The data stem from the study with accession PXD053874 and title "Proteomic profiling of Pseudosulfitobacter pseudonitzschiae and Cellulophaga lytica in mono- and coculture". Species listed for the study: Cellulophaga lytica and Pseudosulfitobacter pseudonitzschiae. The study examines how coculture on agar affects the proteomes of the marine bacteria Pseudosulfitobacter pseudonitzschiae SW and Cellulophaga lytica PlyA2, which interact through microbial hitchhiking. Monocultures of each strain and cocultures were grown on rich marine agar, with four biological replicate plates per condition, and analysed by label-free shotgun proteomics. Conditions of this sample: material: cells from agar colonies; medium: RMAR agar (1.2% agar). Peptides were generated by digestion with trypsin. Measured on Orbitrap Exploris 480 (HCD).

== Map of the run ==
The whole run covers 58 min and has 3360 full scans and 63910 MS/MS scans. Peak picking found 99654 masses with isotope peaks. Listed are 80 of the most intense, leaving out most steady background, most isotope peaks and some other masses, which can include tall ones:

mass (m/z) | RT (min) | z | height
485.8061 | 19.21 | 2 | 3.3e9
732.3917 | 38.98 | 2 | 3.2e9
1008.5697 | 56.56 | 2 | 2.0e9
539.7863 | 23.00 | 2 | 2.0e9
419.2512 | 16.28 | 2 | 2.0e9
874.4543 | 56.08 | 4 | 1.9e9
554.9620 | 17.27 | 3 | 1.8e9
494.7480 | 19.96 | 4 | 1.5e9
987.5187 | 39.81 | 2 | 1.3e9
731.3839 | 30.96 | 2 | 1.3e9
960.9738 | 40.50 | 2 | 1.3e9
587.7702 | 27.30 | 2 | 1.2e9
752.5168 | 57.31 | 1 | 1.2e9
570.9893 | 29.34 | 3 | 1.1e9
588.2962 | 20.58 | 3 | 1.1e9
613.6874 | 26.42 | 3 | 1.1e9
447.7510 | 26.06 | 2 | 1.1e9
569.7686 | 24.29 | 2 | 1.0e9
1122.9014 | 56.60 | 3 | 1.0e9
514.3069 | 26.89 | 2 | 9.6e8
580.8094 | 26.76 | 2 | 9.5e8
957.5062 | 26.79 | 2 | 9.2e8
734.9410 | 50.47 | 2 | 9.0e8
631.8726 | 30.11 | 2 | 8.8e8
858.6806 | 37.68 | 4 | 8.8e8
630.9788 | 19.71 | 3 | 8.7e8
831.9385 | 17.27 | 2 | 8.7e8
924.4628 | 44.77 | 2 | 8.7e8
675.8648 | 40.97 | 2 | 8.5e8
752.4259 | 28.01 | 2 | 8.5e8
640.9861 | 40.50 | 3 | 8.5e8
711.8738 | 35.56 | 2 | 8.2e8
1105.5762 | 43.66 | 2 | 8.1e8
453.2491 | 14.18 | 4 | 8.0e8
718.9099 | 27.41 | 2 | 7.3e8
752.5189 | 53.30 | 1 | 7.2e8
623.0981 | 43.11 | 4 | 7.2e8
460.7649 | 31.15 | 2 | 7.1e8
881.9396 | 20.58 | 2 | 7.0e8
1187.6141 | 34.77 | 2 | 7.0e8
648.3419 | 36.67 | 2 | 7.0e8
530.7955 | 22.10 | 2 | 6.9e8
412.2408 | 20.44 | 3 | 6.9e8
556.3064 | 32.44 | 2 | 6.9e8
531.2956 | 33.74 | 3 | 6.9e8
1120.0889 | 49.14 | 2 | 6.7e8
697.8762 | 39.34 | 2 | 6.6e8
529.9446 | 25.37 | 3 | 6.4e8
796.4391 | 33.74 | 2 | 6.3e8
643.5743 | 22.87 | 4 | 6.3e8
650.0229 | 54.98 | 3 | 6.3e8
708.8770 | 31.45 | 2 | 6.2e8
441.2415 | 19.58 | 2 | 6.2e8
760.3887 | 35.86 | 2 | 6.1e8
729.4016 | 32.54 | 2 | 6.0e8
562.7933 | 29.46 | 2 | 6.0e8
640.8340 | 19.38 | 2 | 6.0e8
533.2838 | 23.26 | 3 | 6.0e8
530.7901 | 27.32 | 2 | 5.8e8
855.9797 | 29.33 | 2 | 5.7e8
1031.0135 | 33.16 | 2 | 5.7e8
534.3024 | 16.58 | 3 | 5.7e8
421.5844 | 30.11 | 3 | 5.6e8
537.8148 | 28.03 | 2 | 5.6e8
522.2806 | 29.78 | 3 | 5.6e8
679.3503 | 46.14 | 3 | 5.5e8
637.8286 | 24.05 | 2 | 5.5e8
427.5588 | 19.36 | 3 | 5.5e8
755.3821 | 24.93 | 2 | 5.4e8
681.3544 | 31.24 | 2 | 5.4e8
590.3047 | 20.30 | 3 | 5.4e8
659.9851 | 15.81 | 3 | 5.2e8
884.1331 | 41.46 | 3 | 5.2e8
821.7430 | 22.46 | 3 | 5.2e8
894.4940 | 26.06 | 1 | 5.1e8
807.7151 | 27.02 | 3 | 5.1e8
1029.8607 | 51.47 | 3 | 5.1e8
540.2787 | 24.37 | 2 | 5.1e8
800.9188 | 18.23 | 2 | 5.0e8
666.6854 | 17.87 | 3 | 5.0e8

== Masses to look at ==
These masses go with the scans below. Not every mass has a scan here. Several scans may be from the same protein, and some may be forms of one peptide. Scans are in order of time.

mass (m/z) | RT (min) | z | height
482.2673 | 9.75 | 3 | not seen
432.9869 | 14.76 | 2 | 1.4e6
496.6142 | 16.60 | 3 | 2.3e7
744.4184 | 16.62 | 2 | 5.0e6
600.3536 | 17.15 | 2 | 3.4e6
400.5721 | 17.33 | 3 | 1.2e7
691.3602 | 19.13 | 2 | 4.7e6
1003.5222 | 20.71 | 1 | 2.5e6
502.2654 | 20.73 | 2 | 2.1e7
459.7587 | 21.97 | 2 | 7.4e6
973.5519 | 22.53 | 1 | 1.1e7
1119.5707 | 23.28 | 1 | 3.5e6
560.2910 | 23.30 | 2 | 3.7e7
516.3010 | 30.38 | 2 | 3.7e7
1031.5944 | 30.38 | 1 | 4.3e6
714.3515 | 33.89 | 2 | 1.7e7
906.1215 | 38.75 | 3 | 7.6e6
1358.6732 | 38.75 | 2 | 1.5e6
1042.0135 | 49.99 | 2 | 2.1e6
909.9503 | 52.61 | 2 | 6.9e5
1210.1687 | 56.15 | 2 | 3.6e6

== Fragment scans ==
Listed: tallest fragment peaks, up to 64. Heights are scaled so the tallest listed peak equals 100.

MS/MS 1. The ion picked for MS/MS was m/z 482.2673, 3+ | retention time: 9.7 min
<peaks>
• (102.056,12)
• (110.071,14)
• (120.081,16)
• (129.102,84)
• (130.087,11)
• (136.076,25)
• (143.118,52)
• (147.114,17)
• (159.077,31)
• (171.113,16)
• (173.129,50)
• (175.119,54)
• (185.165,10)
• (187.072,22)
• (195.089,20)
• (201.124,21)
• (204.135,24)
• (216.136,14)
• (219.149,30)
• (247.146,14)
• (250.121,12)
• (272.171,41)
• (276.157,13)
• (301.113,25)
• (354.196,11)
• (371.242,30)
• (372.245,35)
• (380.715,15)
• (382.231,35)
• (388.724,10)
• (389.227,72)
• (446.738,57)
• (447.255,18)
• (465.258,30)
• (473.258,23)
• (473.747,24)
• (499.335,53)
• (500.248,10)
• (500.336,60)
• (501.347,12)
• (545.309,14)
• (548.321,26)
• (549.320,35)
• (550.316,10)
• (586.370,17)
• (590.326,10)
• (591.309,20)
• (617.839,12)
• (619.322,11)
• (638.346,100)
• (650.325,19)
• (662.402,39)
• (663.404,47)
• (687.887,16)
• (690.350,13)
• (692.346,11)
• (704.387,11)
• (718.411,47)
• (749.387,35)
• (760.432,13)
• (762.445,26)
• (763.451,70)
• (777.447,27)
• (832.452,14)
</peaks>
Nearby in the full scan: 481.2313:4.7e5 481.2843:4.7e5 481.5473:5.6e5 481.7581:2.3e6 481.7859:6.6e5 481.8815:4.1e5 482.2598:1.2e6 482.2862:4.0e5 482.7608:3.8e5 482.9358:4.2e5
Identified fragments: nothing assigned
Assignment: no reliable match

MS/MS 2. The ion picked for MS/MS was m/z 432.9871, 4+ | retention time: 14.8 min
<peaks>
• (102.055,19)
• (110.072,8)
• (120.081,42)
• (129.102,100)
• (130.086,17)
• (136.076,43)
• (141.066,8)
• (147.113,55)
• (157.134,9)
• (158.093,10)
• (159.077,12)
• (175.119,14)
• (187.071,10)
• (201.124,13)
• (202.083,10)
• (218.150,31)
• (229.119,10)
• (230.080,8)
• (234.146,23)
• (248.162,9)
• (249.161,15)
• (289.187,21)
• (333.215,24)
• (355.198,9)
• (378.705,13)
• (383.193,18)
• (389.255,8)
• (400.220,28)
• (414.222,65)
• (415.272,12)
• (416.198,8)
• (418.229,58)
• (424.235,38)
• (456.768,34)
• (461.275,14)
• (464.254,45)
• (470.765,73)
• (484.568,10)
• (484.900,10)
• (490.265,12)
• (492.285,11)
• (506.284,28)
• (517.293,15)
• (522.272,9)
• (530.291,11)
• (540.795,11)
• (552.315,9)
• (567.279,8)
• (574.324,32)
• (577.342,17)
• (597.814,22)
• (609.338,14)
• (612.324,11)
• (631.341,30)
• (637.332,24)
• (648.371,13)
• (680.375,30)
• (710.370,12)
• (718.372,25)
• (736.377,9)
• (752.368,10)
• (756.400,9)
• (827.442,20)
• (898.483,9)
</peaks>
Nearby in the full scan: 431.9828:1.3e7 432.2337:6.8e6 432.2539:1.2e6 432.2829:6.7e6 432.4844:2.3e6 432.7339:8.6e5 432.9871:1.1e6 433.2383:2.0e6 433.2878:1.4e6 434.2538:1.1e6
Identified fragments: nothing assigned
Assignment: unidentified

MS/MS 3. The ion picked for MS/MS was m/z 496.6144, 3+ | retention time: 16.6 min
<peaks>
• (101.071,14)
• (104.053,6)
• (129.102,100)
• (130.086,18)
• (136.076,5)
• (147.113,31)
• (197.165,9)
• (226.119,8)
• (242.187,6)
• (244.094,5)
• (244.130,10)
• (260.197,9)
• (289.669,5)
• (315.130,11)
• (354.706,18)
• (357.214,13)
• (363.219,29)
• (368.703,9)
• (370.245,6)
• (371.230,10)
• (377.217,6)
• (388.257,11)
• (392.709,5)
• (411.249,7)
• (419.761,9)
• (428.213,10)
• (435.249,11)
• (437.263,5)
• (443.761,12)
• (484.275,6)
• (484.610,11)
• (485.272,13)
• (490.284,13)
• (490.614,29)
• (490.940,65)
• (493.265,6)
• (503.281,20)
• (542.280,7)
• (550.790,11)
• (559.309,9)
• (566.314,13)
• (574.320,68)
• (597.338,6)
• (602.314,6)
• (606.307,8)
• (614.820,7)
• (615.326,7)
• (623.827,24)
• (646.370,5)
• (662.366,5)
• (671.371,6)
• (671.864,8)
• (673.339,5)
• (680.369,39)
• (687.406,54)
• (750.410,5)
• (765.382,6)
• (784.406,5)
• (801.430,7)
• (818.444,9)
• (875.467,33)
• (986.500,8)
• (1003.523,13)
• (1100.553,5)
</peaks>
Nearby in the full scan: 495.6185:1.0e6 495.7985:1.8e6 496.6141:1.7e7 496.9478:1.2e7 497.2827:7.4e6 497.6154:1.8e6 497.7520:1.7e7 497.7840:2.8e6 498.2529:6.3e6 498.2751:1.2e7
Identified fragments: 147.113 (y1+ +K) | 260.197 (y2+ +I) | 388.257 (y3+ +Q) | 503.281 (y4+ +D) | 574.320 (y5+ +A) | 687.406 (y6+ +L) | 818.444 (y7+ +M) | 875.467 (y8+ +G) | 1003.523 (y9+ +Q) | 566.314 (y10++ +K) | 623.827 (y11++ +D) | 680.369 (y12++ +L) | 242.187 (b2+ +KL) | 357.214 (b3+ +D) | 801.430 (b7+) | 550.790 (b10++ +LAD) | 614.820 (b11++ +Q) | 129.102 (y1-H2O+) | 130.086 (y1-NH3+) | 370.245 (y3-H2O+) | 371.230 (y3-NH3+) | 485.272 (y4-H2O+) | 986.500 (y9-NH3+) | 493.265 (y9-H2O++) | 784.406 (b7-NH3+) | 392.709 (b7-NH3++) | 484.275 (b9-H2O++) | 542.280 (b10-NH3++) | 606.307 (b11-NH3++) | 490.614 (precursor-H2O+++) | 490.940 (precursor-NH3+++) | 244.094 (int(DQ)) | 244.130 (int(DK)) | 315.130 (int(ADQ)) | 428.213 (int(LADQ)) | 101.071 (imm Q) | 104.053 (imm M) | 615.326 (b11++ isotope)
Assignment: KLDKQGMLADQIK (confident)
Protein: DUF2892 domain-containing protein (Celly_0167, F0RGH7)

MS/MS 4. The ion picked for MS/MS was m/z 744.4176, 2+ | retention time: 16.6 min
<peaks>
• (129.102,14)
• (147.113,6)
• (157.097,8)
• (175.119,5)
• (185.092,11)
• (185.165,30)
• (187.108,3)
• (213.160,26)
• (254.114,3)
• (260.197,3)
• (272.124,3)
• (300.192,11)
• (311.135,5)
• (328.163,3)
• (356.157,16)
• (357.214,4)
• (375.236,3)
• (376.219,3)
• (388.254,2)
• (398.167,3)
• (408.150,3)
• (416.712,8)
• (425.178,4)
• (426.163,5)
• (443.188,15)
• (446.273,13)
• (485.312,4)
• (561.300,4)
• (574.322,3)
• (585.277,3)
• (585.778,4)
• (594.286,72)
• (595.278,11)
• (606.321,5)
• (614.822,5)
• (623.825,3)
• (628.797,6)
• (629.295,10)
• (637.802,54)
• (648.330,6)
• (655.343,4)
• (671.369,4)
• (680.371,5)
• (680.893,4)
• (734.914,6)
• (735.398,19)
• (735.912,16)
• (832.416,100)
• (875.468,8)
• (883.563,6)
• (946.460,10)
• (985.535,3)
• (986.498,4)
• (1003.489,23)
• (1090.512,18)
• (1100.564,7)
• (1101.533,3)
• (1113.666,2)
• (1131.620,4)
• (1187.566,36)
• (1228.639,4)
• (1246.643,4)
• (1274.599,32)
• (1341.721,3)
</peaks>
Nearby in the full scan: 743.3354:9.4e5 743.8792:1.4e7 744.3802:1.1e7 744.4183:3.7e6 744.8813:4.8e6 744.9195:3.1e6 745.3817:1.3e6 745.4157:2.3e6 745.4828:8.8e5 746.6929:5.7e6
The same neutral mass as scan 3, in a different charge state and at about the same time. Shared peaks include that scan's b11++, y1+, y2+, y3+, y5+, y8+, y11++ and y12++.
Identified fragments: 147.113 (y1+ +K) | 260.197 (y2+ +I) | 388.254 (y3+ +Q) | 574.322 (y5+ +AD) | 875.468 (y8+ +GML) | 1131.620 (y10+ +KQ) | 1246.643 (y11+ +D) | 623.825 (y11++) | 680.371 (y12++ +L) | 357.214 (b3+ +KLD) | 485.312 (b4+ +K) | 985.535 (b9+) | 1100.564 (b10+ +D) | 1228.639 (b11+ +Q) | 614.822 (b11++) | 1341.721 (b12+ +I) | 671.369 (b12++) | 129.102 (y1-H2O+) | 986.498 (y9-NH3+) | 735.398 (precursor-H2O++) | 735.912 (precursor-NH3++)
Assignment: KLDKQGMLADQIK (confident)
Protein: DUF2892 domain-containing protein (Celly_0167, F0RGH7)
Probably mixed in: IVSPSGNPSSDASIR (2+), giving 175.119 (y1+) | 213.160 (b2+) | 300.192 (b3+) | 375.236 (y3+) | 446.273 (y4+) | 561.300 (y5+) | 648.330 (y6+) | 655.343 (b7+) | 832.416 (y8+) | 946.460 (y9+) | 1090.512 (y11+) | 1187.566 (y12+) | 1274.599 (y13+)

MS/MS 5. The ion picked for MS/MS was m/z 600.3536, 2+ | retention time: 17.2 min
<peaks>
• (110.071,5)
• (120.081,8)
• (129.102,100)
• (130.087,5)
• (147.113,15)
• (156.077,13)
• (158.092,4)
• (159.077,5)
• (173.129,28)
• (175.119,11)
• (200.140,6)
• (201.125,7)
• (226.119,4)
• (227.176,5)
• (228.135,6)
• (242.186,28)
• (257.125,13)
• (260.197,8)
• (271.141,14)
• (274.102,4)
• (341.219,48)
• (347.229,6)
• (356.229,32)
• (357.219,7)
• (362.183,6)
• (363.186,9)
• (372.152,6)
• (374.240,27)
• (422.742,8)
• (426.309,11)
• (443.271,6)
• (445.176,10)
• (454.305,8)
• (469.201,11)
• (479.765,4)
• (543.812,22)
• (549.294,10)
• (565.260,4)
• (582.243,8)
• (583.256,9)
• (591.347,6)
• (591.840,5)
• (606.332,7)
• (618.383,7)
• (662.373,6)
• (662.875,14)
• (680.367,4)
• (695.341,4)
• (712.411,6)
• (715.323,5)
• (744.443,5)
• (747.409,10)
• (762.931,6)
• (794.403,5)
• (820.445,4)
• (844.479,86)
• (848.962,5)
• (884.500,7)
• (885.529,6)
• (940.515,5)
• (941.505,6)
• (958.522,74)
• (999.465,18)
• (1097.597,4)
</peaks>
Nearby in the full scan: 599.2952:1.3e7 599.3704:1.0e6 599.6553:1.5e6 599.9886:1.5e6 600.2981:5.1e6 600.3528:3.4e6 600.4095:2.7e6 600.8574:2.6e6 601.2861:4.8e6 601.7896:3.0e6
Identified fragments: 147.113 (y1+ +K) | 347.229 (y3+ +TV) | 618.383 (y6+ +SAL) | 844.479 (y8+ +PE) | 422.742 (y8++) | 958.522 (y9+ +N) | 479.765 (y9++) | 543.812 (y10++ +K) | 242.186 (b2+ +IK) | 356.229 (b3+ +N) | 129.102 (y1-H2O+) | 130.087 (y1-NH3+) | 940.515 (y9-H2O+) | 591.347 (precursor-H2O++) | 591.840 (precursor-NH3++)
Assignment: IKNPESALTVK (confident)
Protein: DUF2892 domain-containing protein (Celly_0167, F0RGH7)

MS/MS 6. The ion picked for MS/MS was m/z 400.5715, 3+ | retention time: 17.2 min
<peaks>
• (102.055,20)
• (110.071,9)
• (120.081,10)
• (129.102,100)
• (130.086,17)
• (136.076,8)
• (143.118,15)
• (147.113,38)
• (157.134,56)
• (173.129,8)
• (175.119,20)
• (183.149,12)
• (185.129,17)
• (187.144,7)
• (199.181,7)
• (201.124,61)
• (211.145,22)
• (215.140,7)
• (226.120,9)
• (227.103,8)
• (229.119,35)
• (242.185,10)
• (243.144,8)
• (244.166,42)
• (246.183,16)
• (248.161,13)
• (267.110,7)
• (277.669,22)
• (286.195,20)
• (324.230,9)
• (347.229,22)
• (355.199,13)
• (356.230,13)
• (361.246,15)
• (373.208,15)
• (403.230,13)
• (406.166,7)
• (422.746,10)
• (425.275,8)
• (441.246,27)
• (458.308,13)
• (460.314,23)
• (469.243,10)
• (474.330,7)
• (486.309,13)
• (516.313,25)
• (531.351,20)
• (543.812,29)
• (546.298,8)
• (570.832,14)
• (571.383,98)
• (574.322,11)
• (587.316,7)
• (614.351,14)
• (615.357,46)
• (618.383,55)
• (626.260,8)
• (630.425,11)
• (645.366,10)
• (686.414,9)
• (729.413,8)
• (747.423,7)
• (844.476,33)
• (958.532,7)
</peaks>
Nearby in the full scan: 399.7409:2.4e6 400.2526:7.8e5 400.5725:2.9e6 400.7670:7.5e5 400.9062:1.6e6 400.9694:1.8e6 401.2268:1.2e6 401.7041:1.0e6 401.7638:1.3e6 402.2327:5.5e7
Same neutral mass as scan 5, in a different charge state and at about the same time. Recurring here: scan 5's b2+, b3+, y1+, y3+, y6+, y8+, y8++ and y10++.
Identified fragments: 147.113 (y1+ +K) | 246.183 (y2+ +V) | 347.229 (y3+ +T) | 460.314 (y4+ +L) | 531.351 (y5+ +A) | 618.383 (y6+ +S) | 747.423 (y7+ +E) | 844.476 (y8+ +P) | 422.746 (y8++) | 543.812 (y10++ +KN) | 242.185 (b2+ +IK) | 356.230 (b3+ +N) | 129.102 (y1-H2O+) | 130.086 (y1-NH3+) | 729.413 (y7-H2O+) | 373.208 (int(SALT)) | 469.243 (int(KNPE)) | 102.055 (imm E)
Assignment: IKNPESALTVK (confident)
Protein: DUF2892 domain-containing protein (Celly_0167, F0RGH7)

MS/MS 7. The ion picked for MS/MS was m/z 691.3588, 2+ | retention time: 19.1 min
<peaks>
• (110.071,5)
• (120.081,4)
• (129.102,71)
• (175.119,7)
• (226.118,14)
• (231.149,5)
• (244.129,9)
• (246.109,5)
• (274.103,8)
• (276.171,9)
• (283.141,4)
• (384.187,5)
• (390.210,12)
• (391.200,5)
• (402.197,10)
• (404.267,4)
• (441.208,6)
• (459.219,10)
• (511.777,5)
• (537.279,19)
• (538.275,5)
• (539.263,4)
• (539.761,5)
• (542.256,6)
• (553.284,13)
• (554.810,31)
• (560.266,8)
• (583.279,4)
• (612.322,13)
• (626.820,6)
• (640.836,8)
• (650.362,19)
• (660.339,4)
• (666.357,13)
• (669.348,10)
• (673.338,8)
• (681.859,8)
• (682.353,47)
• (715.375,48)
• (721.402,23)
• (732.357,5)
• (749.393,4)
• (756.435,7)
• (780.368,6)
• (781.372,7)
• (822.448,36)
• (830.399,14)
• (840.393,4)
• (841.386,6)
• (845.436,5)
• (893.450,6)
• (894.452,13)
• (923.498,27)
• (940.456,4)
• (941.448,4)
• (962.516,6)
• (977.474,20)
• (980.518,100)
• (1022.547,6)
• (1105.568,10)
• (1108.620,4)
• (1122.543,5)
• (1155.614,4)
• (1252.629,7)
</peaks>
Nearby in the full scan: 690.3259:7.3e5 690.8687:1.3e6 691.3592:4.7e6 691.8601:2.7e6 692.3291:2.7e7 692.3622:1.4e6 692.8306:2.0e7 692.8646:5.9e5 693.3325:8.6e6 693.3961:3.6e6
Identified fragments: 175.119 (y1+ +R) | 276.171 (y2+ +T) | 390.210 (y4+ +GG) | 537.279 (y5+ +F) | 650.362 (y6+ +L) | 721.402 (y7+ +A) | 822.448 (y8+ +T) | 923.498 (y9+ +T) | 980.518 (y10+ +G) | 1108.620 (y11+ +K) | 554.810 (y11++) | 612.322 (y12++ +D) | 640.836 (y13++ +G) | 274.103 (b3+ +TGD) | 402.197 (b4+ +K) | 459.219 (b5+ +G) | 560.266 (b6+ +T) | 732.357 (b8+ +TA) | 845.436 (b9+ +L) | 962.516 (y10-H2O+) | 384.187 (b4-H2O+) | 441.208 (b5-H2O+) | 542.256 (b6-H2O+) | 246.109 (a3+) | 682.353 (precursor-H2O++) | 244.129 (int(DK)) | 120.081 (imm F)
Assignment: TGDKGTTALFGGTR (confident)
Protein: Corrinoid adenosyltransferase (Celly_0041, F0RFD4)

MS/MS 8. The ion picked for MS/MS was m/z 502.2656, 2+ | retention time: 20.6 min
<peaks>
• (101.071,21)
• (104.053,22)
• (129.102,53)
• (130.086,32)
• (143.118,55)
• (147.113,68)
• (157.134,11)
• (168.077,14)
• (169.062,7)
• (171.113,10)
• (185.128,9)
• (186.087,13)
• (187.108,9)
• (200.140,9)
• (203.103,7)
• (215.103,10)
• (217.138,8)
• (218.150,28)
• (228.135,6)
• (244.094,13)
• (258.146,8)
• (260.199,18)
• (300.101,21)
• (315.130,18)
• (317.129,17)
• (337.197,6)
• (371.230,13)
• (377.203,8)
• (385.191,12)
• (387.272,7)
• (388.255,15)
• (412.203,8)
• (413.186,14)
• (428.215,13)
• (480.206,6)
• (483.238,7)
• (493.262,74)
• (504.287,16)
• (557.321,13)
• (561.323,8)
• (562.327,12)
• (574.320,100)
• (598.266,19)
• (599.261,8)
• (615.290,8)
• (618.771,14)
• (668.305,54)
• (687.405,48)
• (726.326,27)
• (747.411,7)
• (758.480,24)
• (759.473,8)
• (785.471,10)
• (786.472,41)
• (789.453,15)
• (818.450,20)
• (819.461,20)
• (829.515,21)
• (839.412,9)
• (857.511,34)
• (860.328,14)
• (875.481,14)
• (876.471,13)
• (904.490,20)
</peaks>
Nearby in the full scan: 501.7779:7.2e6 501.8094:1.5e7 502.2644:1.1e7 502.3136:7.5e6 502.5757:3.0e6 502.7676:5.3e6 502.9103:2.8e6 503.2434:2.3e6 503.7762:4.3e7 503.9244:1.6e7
Against scan 4, the neutral mass is about 484.30 Da lighter. The peaks in common include scan 4's y1+, y2+, y3+, y5+ and y8+.
Identified fragments: 147.113 (y1+ +K) | 260.199 (y2+ +I) | 388.255 (y3+ +Q) | 574.320 (y5+ +AD) | 687.405 (y6+ +L) | 818.450 (y7+ +M) | 875.481 (y8+ +G) | 186.087 (b2+ +QG) | 317.129 (b3+ +M) | 129.102 (y1-H2O+) | 130.086 (y1-NH3+) | 371.230 (y3-NH3+) | 168.077 (b2-H2O+) | 169.062 (b2-NH3+) | 300.101 (b3-NH3+) | 412.203 (b4-H2O+) | 413.186 (b4-NH3+) | 483.238 (b5-H2O+) | 598.266 (b6-H2O+) | 599.261 (b6-NH3+) | 726.326 (b7-H2O+) | 839.412 (b8-H2O+) | 101.071 (a1+) | 493.262 (precursor-H2O++) | 157.134 (int(LA-CO)) | 185.128 (int(LA)) | 244.094 (int(DQ)) | 315.130 (int(ADQ)) | 428.215 (int(LADQ)) | 104.053 (imm M)
Assignment: QGMLADQIK (confident)
Protein: DUF2892 domain-containing protein (Celly_0167, F0RGH7)

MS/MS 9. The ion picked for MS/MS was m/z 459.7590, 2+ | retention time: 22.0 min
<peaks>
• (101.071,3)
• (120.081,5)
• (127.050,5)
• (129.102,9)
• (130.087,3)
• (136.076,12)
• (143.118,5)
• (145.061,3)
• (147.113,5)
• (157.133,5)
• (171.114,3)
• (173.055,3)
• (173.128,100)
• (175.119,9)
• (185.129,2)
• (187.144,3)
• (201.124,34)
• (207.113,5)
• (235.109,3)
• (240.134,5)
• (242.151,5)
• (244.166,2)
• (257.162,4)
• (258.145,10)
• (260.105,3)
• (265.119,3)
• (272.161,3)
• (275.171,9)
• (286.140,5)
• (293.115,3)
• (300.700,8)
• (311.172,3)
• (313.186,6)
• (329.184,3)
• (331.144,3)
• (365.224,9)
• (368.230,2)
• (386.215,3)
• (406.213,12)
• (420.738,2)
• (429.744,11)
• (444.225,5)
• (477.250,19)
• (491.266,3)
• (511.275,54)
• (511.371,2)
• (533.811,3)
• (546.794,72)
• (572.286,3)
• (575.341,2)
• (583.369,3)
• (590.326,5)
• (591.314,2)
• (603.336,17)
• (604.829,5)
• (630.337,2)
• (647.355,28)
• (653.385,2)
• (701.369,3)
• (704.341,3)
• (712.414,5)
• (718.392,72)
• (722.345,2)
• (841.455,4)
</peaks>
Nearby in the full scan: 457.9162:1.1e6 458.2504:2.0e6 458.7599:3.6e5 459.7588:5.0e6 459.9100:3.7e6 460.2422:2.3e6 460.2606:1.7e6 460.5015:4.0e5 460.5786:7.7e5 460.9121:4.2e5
Identified fragments: 147.113 (y1+ +K) | 275.171 (y2+ +Q) | 406.213 (y3+ +M) | 477.250 (y4+ +A) | 647.355 (y6+ +GI) | 718.392 (y7+ +A) | 201.124 (b2+ +SL) | 272.161 (b3+ +A) | 329.184 (b4+ +G) | 129.102 (y1-H2O+) | 130.087 (y1-NH3+) | 257.162 (y2-H2O+) | 258.145 (y2-NH3+) | 701.369 (y7-NH3+) | 311.172 (b4-H2O+) | 173.128 (a2+) | 244.166 (a3+) | 143.118 (int(GI-CO)) | 157.133 (int(LA-CO)) | 171.114 (int(GI)) | 185.129 (int(LA)) | 242.151 (int(LAG)) | 260.105 (int(MQ)) | 313.186 (int(AGIA)) | 331.144 (int(AMQ)) | 444.225 (int(IAMQ)) | 101.071 (imm Q)
Assignment: SLAGIAMQK (confident)
Protein: DUF2892 domain-containing protein (Celly_0167, F0RGH7)

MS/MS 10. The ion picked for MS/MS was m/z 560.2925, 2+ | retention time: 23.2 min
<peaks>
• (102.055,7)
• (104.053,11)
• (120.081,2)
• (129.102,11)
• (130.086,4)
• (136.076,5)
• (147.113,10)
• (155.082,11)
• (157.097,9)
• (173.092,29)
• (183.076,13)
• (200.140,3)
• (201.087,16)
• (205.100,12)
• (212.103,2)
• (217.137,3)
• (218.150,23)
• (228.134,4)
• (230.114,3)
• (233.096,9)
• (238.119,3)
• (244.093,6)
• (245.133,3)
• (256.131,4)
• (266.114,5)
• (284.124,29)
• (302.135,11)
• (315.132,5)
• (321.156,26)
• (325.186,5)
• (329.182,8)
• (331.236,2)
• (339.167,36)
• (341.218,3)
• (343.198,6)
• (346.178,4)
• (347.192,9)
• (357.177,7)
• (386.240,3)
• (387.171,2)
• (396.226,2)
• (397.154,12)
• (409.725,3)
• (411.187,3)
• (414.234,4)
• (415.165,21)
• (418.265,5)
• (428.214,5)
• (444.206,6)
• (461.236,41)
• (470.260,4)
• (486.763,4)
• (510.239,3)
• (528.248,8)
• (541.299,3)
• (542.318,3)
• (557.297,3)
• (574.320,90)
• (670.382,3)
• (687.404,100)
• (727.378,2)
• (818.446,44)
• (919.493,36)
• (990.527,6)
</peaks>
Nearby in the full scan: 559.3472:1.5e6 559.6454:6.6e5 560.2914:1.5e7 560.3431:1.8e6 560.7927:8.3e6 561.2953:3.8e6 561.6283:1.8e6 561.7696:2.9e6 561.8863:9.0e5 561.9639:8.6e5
Identified fragments: 147.113 (y1+ +K) | 218.150 (y2+ +A) | 347.192 (y3+ +E) | 461.236 (y4+ +N) | 574.320 (y5+ +L) | 687.404 (y6+ +L) | 818.446 (y7+ +M) | 409.725 (y7++) | 919.493 (y8+ +T) | 990.527 (y9+ +A) | 201.087 (b2+ +EA) | 302.135 (b3+ +T) | 129.102 (y1-H2O+) | 130.086 (y1-NH3+) | 200.140 (y2-H2O+) | 329.182 (y3-H2O+) | 444.206 (y4-NH3+) | 557.297 (y5-NH3+) | 670.382 (y6-NH3+) | 486.763 (y9-H2O++) | 183.076 (b2-H2O+) | 284.124 (b3-H2O+) | 415.165 (b4-H2O+) | 528.248 (b5-H2O+) | 102.055 (a1+) | 173.092 (a2+) | 205.100 (int(TM-CO)) | 217.137 (int(ML-CO)) | 228.134 (int(LN)) | 233.096 (int(TM)) | 244.093 (int(NE)) | 245.133 (int(ML)) | 315.132 (int(NEA)) | 339.167 (int(LNE-H2O)) | 341.218 (int(LLN)) | 346.178 (int(TML)) | 357.177 (int(LNE)) | 428.214 (int(LNEA)) | 470.260 (int(LLNE)) | 104.053 (imm M)
Assignment: EATMLLNEAK (confident)
Protein: DUF2892 domain-containing protein (Celly_0167, F0RGH7)

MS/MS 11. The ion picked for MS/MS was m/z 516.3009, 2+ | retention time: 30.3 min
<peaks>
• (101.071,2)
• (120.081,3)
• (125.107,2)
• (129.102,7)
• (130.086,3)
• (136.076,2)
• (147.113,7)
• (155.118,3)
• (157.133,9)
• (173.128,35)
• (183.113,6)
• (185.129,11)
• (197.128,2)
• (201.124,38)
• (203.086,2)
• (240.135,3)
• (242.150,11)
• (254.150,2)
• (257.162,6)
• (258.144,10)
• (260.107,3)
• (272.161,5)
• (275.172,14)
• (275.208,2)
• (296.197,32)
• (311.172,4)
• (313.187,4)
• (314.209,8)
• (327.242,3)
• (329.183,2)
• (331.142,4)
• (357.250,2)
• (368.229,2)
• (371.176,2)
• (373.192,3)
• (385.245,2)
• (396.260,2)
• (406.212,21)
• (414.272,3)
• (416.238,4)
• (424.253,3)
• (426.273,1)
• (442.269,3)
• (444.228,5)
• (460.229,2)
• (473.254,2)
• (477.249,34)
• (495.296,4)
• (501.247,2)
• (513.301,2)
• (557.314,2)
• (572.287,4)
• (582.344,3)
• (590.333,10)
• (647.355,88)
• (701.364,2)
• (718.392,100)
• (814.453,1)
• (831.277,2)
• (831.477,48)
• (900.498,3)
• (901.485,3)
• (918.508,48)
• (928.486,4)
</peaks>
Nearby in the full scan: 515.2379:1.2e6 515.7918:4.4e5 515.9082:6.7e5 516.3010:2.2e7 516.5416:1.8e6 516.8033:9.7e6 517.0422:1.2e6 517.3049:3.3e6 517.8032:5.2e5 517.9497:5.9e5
Relative to scan 9, the neutral mass is about 113.08 Da heavier. Recurring here: scan 9's y1+, y2+, y3+, y4+, y6+ and y7+. Shifted by that mass: scan 9's b2+ to 314.209 (b3+ here), b3+ to 385.245 (b4+ here), b4+ to 442.269 (b5+ here).
Identified fragments: 147.113 (y1+ +K) | 275.172 (y2+ +Q) | 406.212 (y3+ +M) | 477.249 (y4+ +A) | 590.333 (y5+ +I) | 647.355 (y6+ +G) | 718.392 (y7+ +A) | 831.477 (y8+ +L) | 416.238 (y8++) | 918.508 (y9+ +S) | 201.124 (b2+ +LS) | 314.209 (b3+ +L) | 385.245 (b4+ +A) | 442.269 (b5+ +G) | 129.102 (y1-H2O+) | 130.086 (y1-NH3+) | 257.162 (y2-H2O+) | 258.144 (y2-NH3+) | 701.364 (y7-NH3+) | 814.453 (y8-NH3+) | 900.498 (y9-H2O+) | 901.485 (y9-NH3+) | 183.113 (b2-H2O+) | 296.197 (b3-H2O+) | 424.253 (b5-H2O+) | 173.128 (a2+) | 357.250 (a4+) | 414.272 (a5+) | 157.133 (int(LA-CO)) | 185.129 (int(LA)) | 203.086 (int(AM)) | 242.150 (int(LAG)) | 254.150 (int(SLA-H2O)) | 260.107 (int(MQ)) | 272.161 (int(SLA)) | 313.187 (int(AGIA)) | 329.183 (int(SLAG)) | 331.142 (int(AMQ)) | 373.192 (int(GIAM)) | 444.228 (int(IAMQ)) | 101.071 (imm Q)
Assignment: LSLAGIAMQK (confident)
Protein: DUF2892 domain-containing protein (Celly_0167, F0RGH7)

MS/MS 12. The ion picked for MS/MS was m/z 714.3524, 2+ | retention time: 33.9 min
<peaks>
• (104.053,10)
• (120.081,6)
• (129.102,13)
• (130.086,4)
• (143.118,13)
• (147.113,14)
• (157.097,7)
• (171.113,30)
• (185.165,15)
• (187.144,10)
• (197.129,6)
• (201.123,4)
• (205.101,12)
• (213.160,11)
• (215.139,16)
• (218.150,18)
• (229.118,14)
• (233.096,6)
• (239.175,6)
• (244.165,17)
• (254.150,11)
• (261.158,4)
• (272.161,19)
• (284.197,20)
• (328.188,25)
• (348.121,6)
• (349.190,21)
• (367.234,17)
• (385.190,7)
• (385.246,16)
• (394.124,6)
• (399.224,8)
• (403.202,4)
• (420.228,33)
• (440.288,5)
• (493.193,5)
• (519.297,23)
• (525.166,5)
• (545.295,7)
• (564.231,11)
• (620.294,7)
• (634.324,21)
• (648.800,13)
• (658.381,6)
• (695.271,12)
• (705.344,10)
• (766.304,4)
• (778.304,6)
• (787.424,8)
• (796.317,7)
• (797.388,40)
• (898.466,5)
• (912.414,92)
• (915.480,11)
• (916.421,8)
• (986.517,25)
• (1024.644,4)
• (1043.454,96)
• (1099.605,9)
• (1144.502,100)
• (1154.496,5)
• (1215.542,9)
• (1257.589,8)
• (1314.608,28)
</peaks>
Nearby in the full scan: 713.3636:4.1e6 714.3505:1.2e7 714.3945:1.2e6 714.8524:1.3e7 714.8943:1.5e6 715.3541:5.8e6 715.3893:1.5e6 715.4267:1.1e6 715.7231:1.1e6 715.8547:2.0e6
Identified fragments: 147.113 (y1+ +K) | 218.150 (y2+ +A) | 349.190 (y3+ +M) | 420.228 (y4+ +A) | 519.297 (y5+ +V) | 634.324 (y6+ +D) | 797.388 (y7+ +Y) | 912.414 (y8+ +D) | 1043.454 (y9+ +M) | 1144.502 (y10+ +T) | 1257.589 (y11+ +L) | 1314.608 (y12+ +G) | 171.113 (b2+ +LG) | 284.197 (b3+ +L) | 385.246 (b4+ +T) | 129.102 (y1-H2O+) | 130.086 (y1-NH3+) | 201.123 (y2-NH3+) | 403.202 (y4-NH3+) | 620.294 (y11-H2O++) | 648.800 (y12-H2O++) | 367.234 (b4-H2O+) | 143.118 (a2+) | 705.344 (precursor-H2O++) | 187.144 (int(LT-CO)) | 197.129 (int(LT-H2O)) | 205.101 (int(TM-CO)) | 215.139 (int(LT)) | 233.096 (int(TM)) | 254.150 (int(GLT-H2O)) | 272.161 (int(GLT)) | 348.121 (int(TMD)) | 394.124 (int(DYD)) | 493.193 (int(DYDV)) | 525.166 (int(MDYD)) | 104.053 (imm M)
Assignment: LGLTMDYDVAMAK (confident)
Protein: DUF2892 domain-containing protein (Celly_0167, F0RGH7)
Probably mixed in: LDVLAQEISDVPK (2+), giving 229.118 (b2+) | 244.165 (y2+) | 328.188 (b3+) | 545.295 (y5+) | 658.381 (y6+) | 787.424 (y7+) | 915.480 (y8+) | 986.517 (y9+) | 1099.605 (y10+)

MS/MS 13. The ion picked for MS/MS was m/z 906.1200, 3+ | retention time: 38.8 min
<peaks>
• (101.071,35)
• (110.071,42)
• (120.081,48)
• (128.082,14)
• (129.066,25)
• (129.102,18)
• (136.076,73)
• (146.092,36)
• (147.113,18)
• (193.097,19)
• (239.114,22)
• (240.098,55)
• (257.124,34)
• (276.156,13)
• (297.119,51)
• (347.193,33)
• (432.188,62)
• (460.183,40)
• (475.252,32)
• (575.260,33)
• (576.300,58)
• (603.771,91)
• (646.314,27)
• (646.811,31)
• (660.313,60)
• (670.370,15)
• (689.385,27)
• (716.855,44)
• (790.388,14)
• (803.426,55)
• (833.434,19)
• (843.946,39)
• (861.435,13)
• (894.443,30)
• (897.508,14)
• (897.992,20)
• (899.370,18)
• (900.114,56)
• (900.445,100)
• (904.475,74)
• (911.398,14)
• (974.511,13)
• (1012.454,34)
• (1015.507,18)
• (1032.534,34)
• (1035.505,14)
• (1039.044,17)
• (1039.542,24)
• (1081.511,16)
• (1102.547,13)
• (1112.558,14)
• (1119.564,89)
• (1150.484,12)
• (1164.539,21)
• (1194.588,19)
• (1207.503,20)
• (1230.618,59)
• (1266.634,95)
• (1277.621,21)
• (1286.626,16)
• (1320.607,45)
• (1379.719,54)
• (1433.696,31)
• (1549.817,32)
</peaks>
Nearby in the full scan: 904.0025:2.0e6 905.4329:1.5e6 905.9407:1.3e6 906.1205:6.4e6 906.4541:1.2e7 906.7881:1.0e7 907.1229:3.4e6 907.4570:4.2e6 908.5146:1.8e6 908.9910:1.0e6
Identified fragments: 147.113 (y1+ +K) | 276.156 (y2+ +E) | 347.193 (y3+ +A) | 475.252 (y4+ +Q) | 576.300 (y5+ +T) | 689.385 (y6+ +L) | 803.426 (y7+ +N) | 904.475 (y8+ +T) | 1032.534 (y9+ +Q) | 1119.564 (y10+ +S) | 1266.634 (y11+ +F) | 1379.719 (y12+ +I) | 1549.817 (y14+ +GI) | 843.946 (y15++ +H) | 1039.044 (y18++ +NYL) | 1230.618 (y21++ +GYY) | 257.124 (b2+ +QQ) | 129.102 (y1-H2O+) | 1015.507 (y9-NH3+) | 1102.547 (y10-NH3+) | 239.114 (b2-H2O+) | 240.098 (b2-NH3+) | 297.119 (b3-NH3+) | 460.183 (b4-NH3+) | 899.370 (b7-H2O+) | 1012.454 (b8-H2O+) | 575.260 (b9-H2O++) | 603.771 (b10-H2O++) | 1320.607 (b11-NH3+) | 660.313 (b11-H2O++) | 1433.696 (b12-NH3+) | 716.855 (b12-H2O++) | 790.388 (b13-H2O++) | 101.071 (a1+) | 900.114 (precursor-H2O+++) | 900.445 (precursor-NH3+++) | 110.071 (imm H) | 120.081 (imm F) | 136.076 (imm Y) | 1039.542 (y18++ isotope)
Assignment: QQGYYNYLHGIIFSQTNLTQAEK (confident)
Protein: DUF2892 domain-containing protein (Celly_0167, F0RGH7)

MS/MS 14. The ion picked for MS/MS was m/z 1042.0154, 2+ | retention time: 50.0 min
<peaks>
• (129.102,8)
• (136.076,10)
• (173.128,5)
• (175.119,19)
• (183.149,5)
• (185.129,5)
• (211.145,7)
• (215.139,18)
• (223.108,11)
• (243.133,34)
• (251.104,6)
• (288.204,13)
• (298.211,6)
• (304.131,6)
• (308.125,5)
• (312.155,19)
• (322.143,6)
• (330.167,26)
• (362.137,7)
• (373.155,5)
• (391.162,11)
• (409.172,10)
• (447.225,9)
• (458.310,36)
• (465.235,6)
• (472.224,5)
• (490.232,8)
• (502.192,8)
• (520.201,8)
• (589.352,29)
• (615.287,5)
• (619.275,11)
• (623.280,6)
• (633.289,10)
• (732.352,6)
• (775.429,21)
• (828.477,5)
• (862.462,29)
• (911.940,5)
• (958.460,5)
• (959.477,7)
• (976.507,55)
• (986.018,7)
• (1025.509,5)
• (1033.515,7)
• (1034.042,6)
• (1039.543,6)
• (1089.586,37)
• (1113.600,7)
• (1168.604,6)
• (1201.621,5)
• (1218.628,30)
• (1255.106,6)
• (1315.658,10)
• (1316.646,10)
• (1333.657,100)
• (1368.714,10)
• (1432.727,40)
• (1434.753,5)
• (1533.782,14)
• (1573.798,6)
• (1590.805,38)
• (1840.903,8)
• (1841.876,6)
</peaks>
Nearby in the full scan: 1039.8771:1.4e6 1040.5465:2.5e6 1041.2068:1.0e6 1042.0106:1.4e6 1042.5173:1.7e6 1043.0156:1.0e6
Identified fragments: 175.119 (y1+ +R) | 288.204 (y2+ +I) | 458.310 (y4+ +GL) | 589.352 (y5+ +M) | 775.429 (y6+ +W) | 862.462 (y7+ +S) | 976.507 (y8+ +N) | 1089.586 (y9+ +L) | 1218.628 (y10+ +E) | 1333.657 (y11+ +D) | 1432.727 (y12+ +V) | 1533.782 (y13+ +T) | 1590.805 (y14+ +G) | 1840.903 (y16+ +SY) | 243.133 (b2+ +IE) | 330.167 (b3+ +S) | 959.477 (y8-NH3+) | 1201.621 (y10-NH3+) | 1315.658 (y11-H2O+) | 1316.646 (y11-NH3+) | 911.940 (y16-H2O++) | 312.155 (b3-H2O+) | 633.289 (b6-H2O+) | 732.352 (b7-H2O+) | 215.139 (a2+) | 1033.515 (precursor-NH3++) | 223.108 (int(SY-CO)) | 251.104 (int(SY)) | 304.131 (int(YGT-H2O)) | 308.125 (int(SYG)) | 322.143 (int(YGT)) | 409.172 (int(SYGT)) | 136.076 (imm Y)
Assignment: IESYGTVDELNSWMGLIR (confident)
Protein: Corrinoid adenosyltransferase (Celly_0041, F0RFD4)

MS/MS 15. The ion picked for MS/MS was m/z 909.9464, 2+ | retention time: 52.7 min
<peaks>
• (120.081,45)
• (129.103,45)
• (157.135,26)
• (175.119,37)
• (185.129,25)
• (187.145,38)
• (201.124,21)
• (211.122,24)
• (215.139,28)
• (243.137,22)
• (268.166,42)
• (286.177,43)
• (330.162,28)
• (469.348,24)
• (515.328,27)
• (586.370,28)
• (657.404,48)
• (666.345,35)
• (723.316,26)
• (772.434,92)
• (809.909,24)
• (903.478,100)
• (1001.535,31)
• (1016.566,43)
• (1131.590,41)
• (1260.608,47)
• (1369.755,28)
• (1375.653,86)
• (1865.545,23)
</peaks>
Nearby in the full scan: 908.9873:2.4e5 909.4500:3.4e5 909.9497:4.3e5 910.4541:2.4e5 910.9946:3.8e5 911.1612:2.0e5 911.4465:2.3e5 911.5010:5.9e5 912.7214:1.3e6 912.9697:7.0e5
Identified fragments: nothing assigned
Assignment: no confident match

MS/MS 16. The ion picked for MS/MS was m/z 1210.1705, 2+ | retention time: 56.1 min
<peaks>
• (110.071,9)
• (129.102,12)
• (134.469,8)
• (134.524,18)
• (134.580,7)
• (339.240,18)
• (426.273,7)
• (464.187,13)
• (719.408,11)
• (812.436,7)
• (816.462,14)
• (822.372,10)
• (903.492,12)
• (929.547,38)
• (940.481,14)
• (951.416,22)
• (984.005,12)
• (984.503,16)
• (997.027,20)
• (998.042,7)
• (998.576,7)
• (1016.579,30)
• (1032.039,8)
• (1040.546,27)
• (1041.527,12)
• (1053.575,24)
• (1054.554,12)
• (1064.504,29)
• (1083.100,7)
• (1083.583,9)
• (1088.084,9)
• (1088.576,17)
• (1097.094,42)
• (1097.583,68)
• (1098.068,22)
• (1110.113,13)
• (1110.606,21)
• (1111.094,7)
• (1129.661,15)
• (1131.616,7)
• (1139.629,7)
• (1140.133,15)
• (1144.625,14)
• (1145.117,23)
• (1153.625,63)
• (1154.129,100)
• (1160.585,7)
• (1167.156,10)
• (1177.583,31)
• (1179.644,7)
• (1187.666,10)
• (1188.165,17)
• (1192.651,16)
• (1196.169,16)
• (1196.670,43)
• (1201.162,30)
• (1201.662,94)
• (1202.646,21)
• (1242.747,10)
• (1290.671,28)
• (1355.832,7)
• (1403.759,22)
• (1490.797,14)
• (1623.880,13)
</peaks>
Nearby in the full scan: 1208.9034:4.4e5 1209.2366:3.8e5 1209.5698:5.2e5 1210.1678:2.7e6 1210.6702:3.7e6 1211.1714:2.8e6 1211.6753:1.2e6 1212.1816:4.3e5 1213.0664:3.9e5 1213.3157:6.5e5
Identified fragments: 1016.579 (y9+) | 1129.661 (y10+ +I) | 1242.747 (y11+ +L) | 1355.832 (y12+ +L) | 1064.504 (b9+) | 1177.583 (b10+ +L) | 1290.671 (b11+ +L) | 1403.759 (b12+ +I) | 129.102 (y1-H2O+) | 998.576 (y9-H2O+) | 1160.585 (b10-NH3+) | 1201.162 (precursor-H2O++) | 1201.662 (precursor-NH3++)
Assignment: [-17.0265]-QKVSTQFFDLLIKNTLEVANK (tentative)
Protein: DUF2064 domain-containing protein (Celly_1370, F0RHT3), if the peptide is right

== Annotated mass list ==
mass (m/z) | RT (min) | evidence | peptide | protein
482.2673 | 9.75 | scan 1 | no label | -
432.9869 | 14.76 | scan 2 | no label | -
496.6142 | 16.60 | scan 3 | KLDKQGMLADQIK | DUF2892 domain-containing protein (F0RGH7)
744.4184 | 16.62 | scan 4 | KLDKQGMLADQIK | DUF2892 domain-containing protein (F0RGH7)
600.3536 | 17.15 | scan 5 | IKNPESALTVK | DUF2892 domain-containing protein (F0RGH7)
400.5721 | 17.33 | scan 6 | IKNPESALTVK | DUF2892 domain-containing protein (F0RGH7)
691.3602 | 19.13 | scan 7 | TGDKGTTALFGGTR | Corrinoid adenosyltransferase (F0RFD4)
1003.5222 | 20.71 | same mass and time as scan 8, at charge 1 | QGMLADQIK | DUF2892 domain-containing protein (F0RGH7)
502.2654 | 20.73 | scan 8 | QGMLADQIK | DUF2892 domain-containing protein (F0RGH7)
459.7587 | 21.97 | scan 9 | SLAGIAMQK | DUF2892 domain-containing protein (F0RGH7)
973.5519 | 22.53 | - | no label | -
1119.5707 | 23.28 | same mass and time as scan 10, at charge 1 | EATMLLNEAK | DUF2892 domain-containing protein (F0RGH7)
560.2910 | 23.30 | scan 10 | EATMLLNEAK | DUF2892 domain-containing protein (F0RGH7)
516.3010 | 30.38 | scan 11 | LSLAGIAMQK | DUF2892 domain-containing protein (F0RGH7)
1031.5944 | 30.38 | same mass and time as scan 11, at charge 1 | LSLAGIAMQK | DUF2892 domain-containing protein (F0RGH7)
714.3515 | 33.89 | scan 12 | LGLTMDYDVAMAK | DUF2892 domain-containing protein (F0RGH7)
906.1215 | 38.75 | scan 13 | QQGYYNYLHGIIFSQTNLTQAEK | DUF2892 domain-containing protein (F0RGH7)
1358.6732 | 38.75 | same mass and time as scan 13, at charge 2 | QQGYYNYLHGIIFSQTNLTQAEK | DUF2892 domain-containing protein (F0RGH7)
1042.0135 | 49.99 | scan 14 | IESYGTVDELNSWMGLIR | Corrinoid adenosyltransferase (F0RFD4)
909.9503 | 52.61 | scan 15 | no label | -
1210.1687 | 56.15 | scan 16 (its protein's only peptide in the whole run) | [-17.0265]-QKVSTQFFDLLIKNTLEVANK (uncertain) | DUF2064 domain-containing protein (F0RHT3), if the peptide is right (rests on one peptide)

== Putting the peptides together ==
- Scans 3, 4, 5, 6, 8, 9, 10, 11, 12 and 13: 8 peptides of DUF2892 domain-containing protein (Celly_0167, F0RGH7). These scans cover residues 72-105, 113-135 and 140-162 of its 171 residues.
- Scans 7 and 14: 2 peptides of Corrinoid adenosyltransferase (Celly_0041, F0RFD4). These scans cover residues 7-20 and 28-45 of its 191 residues.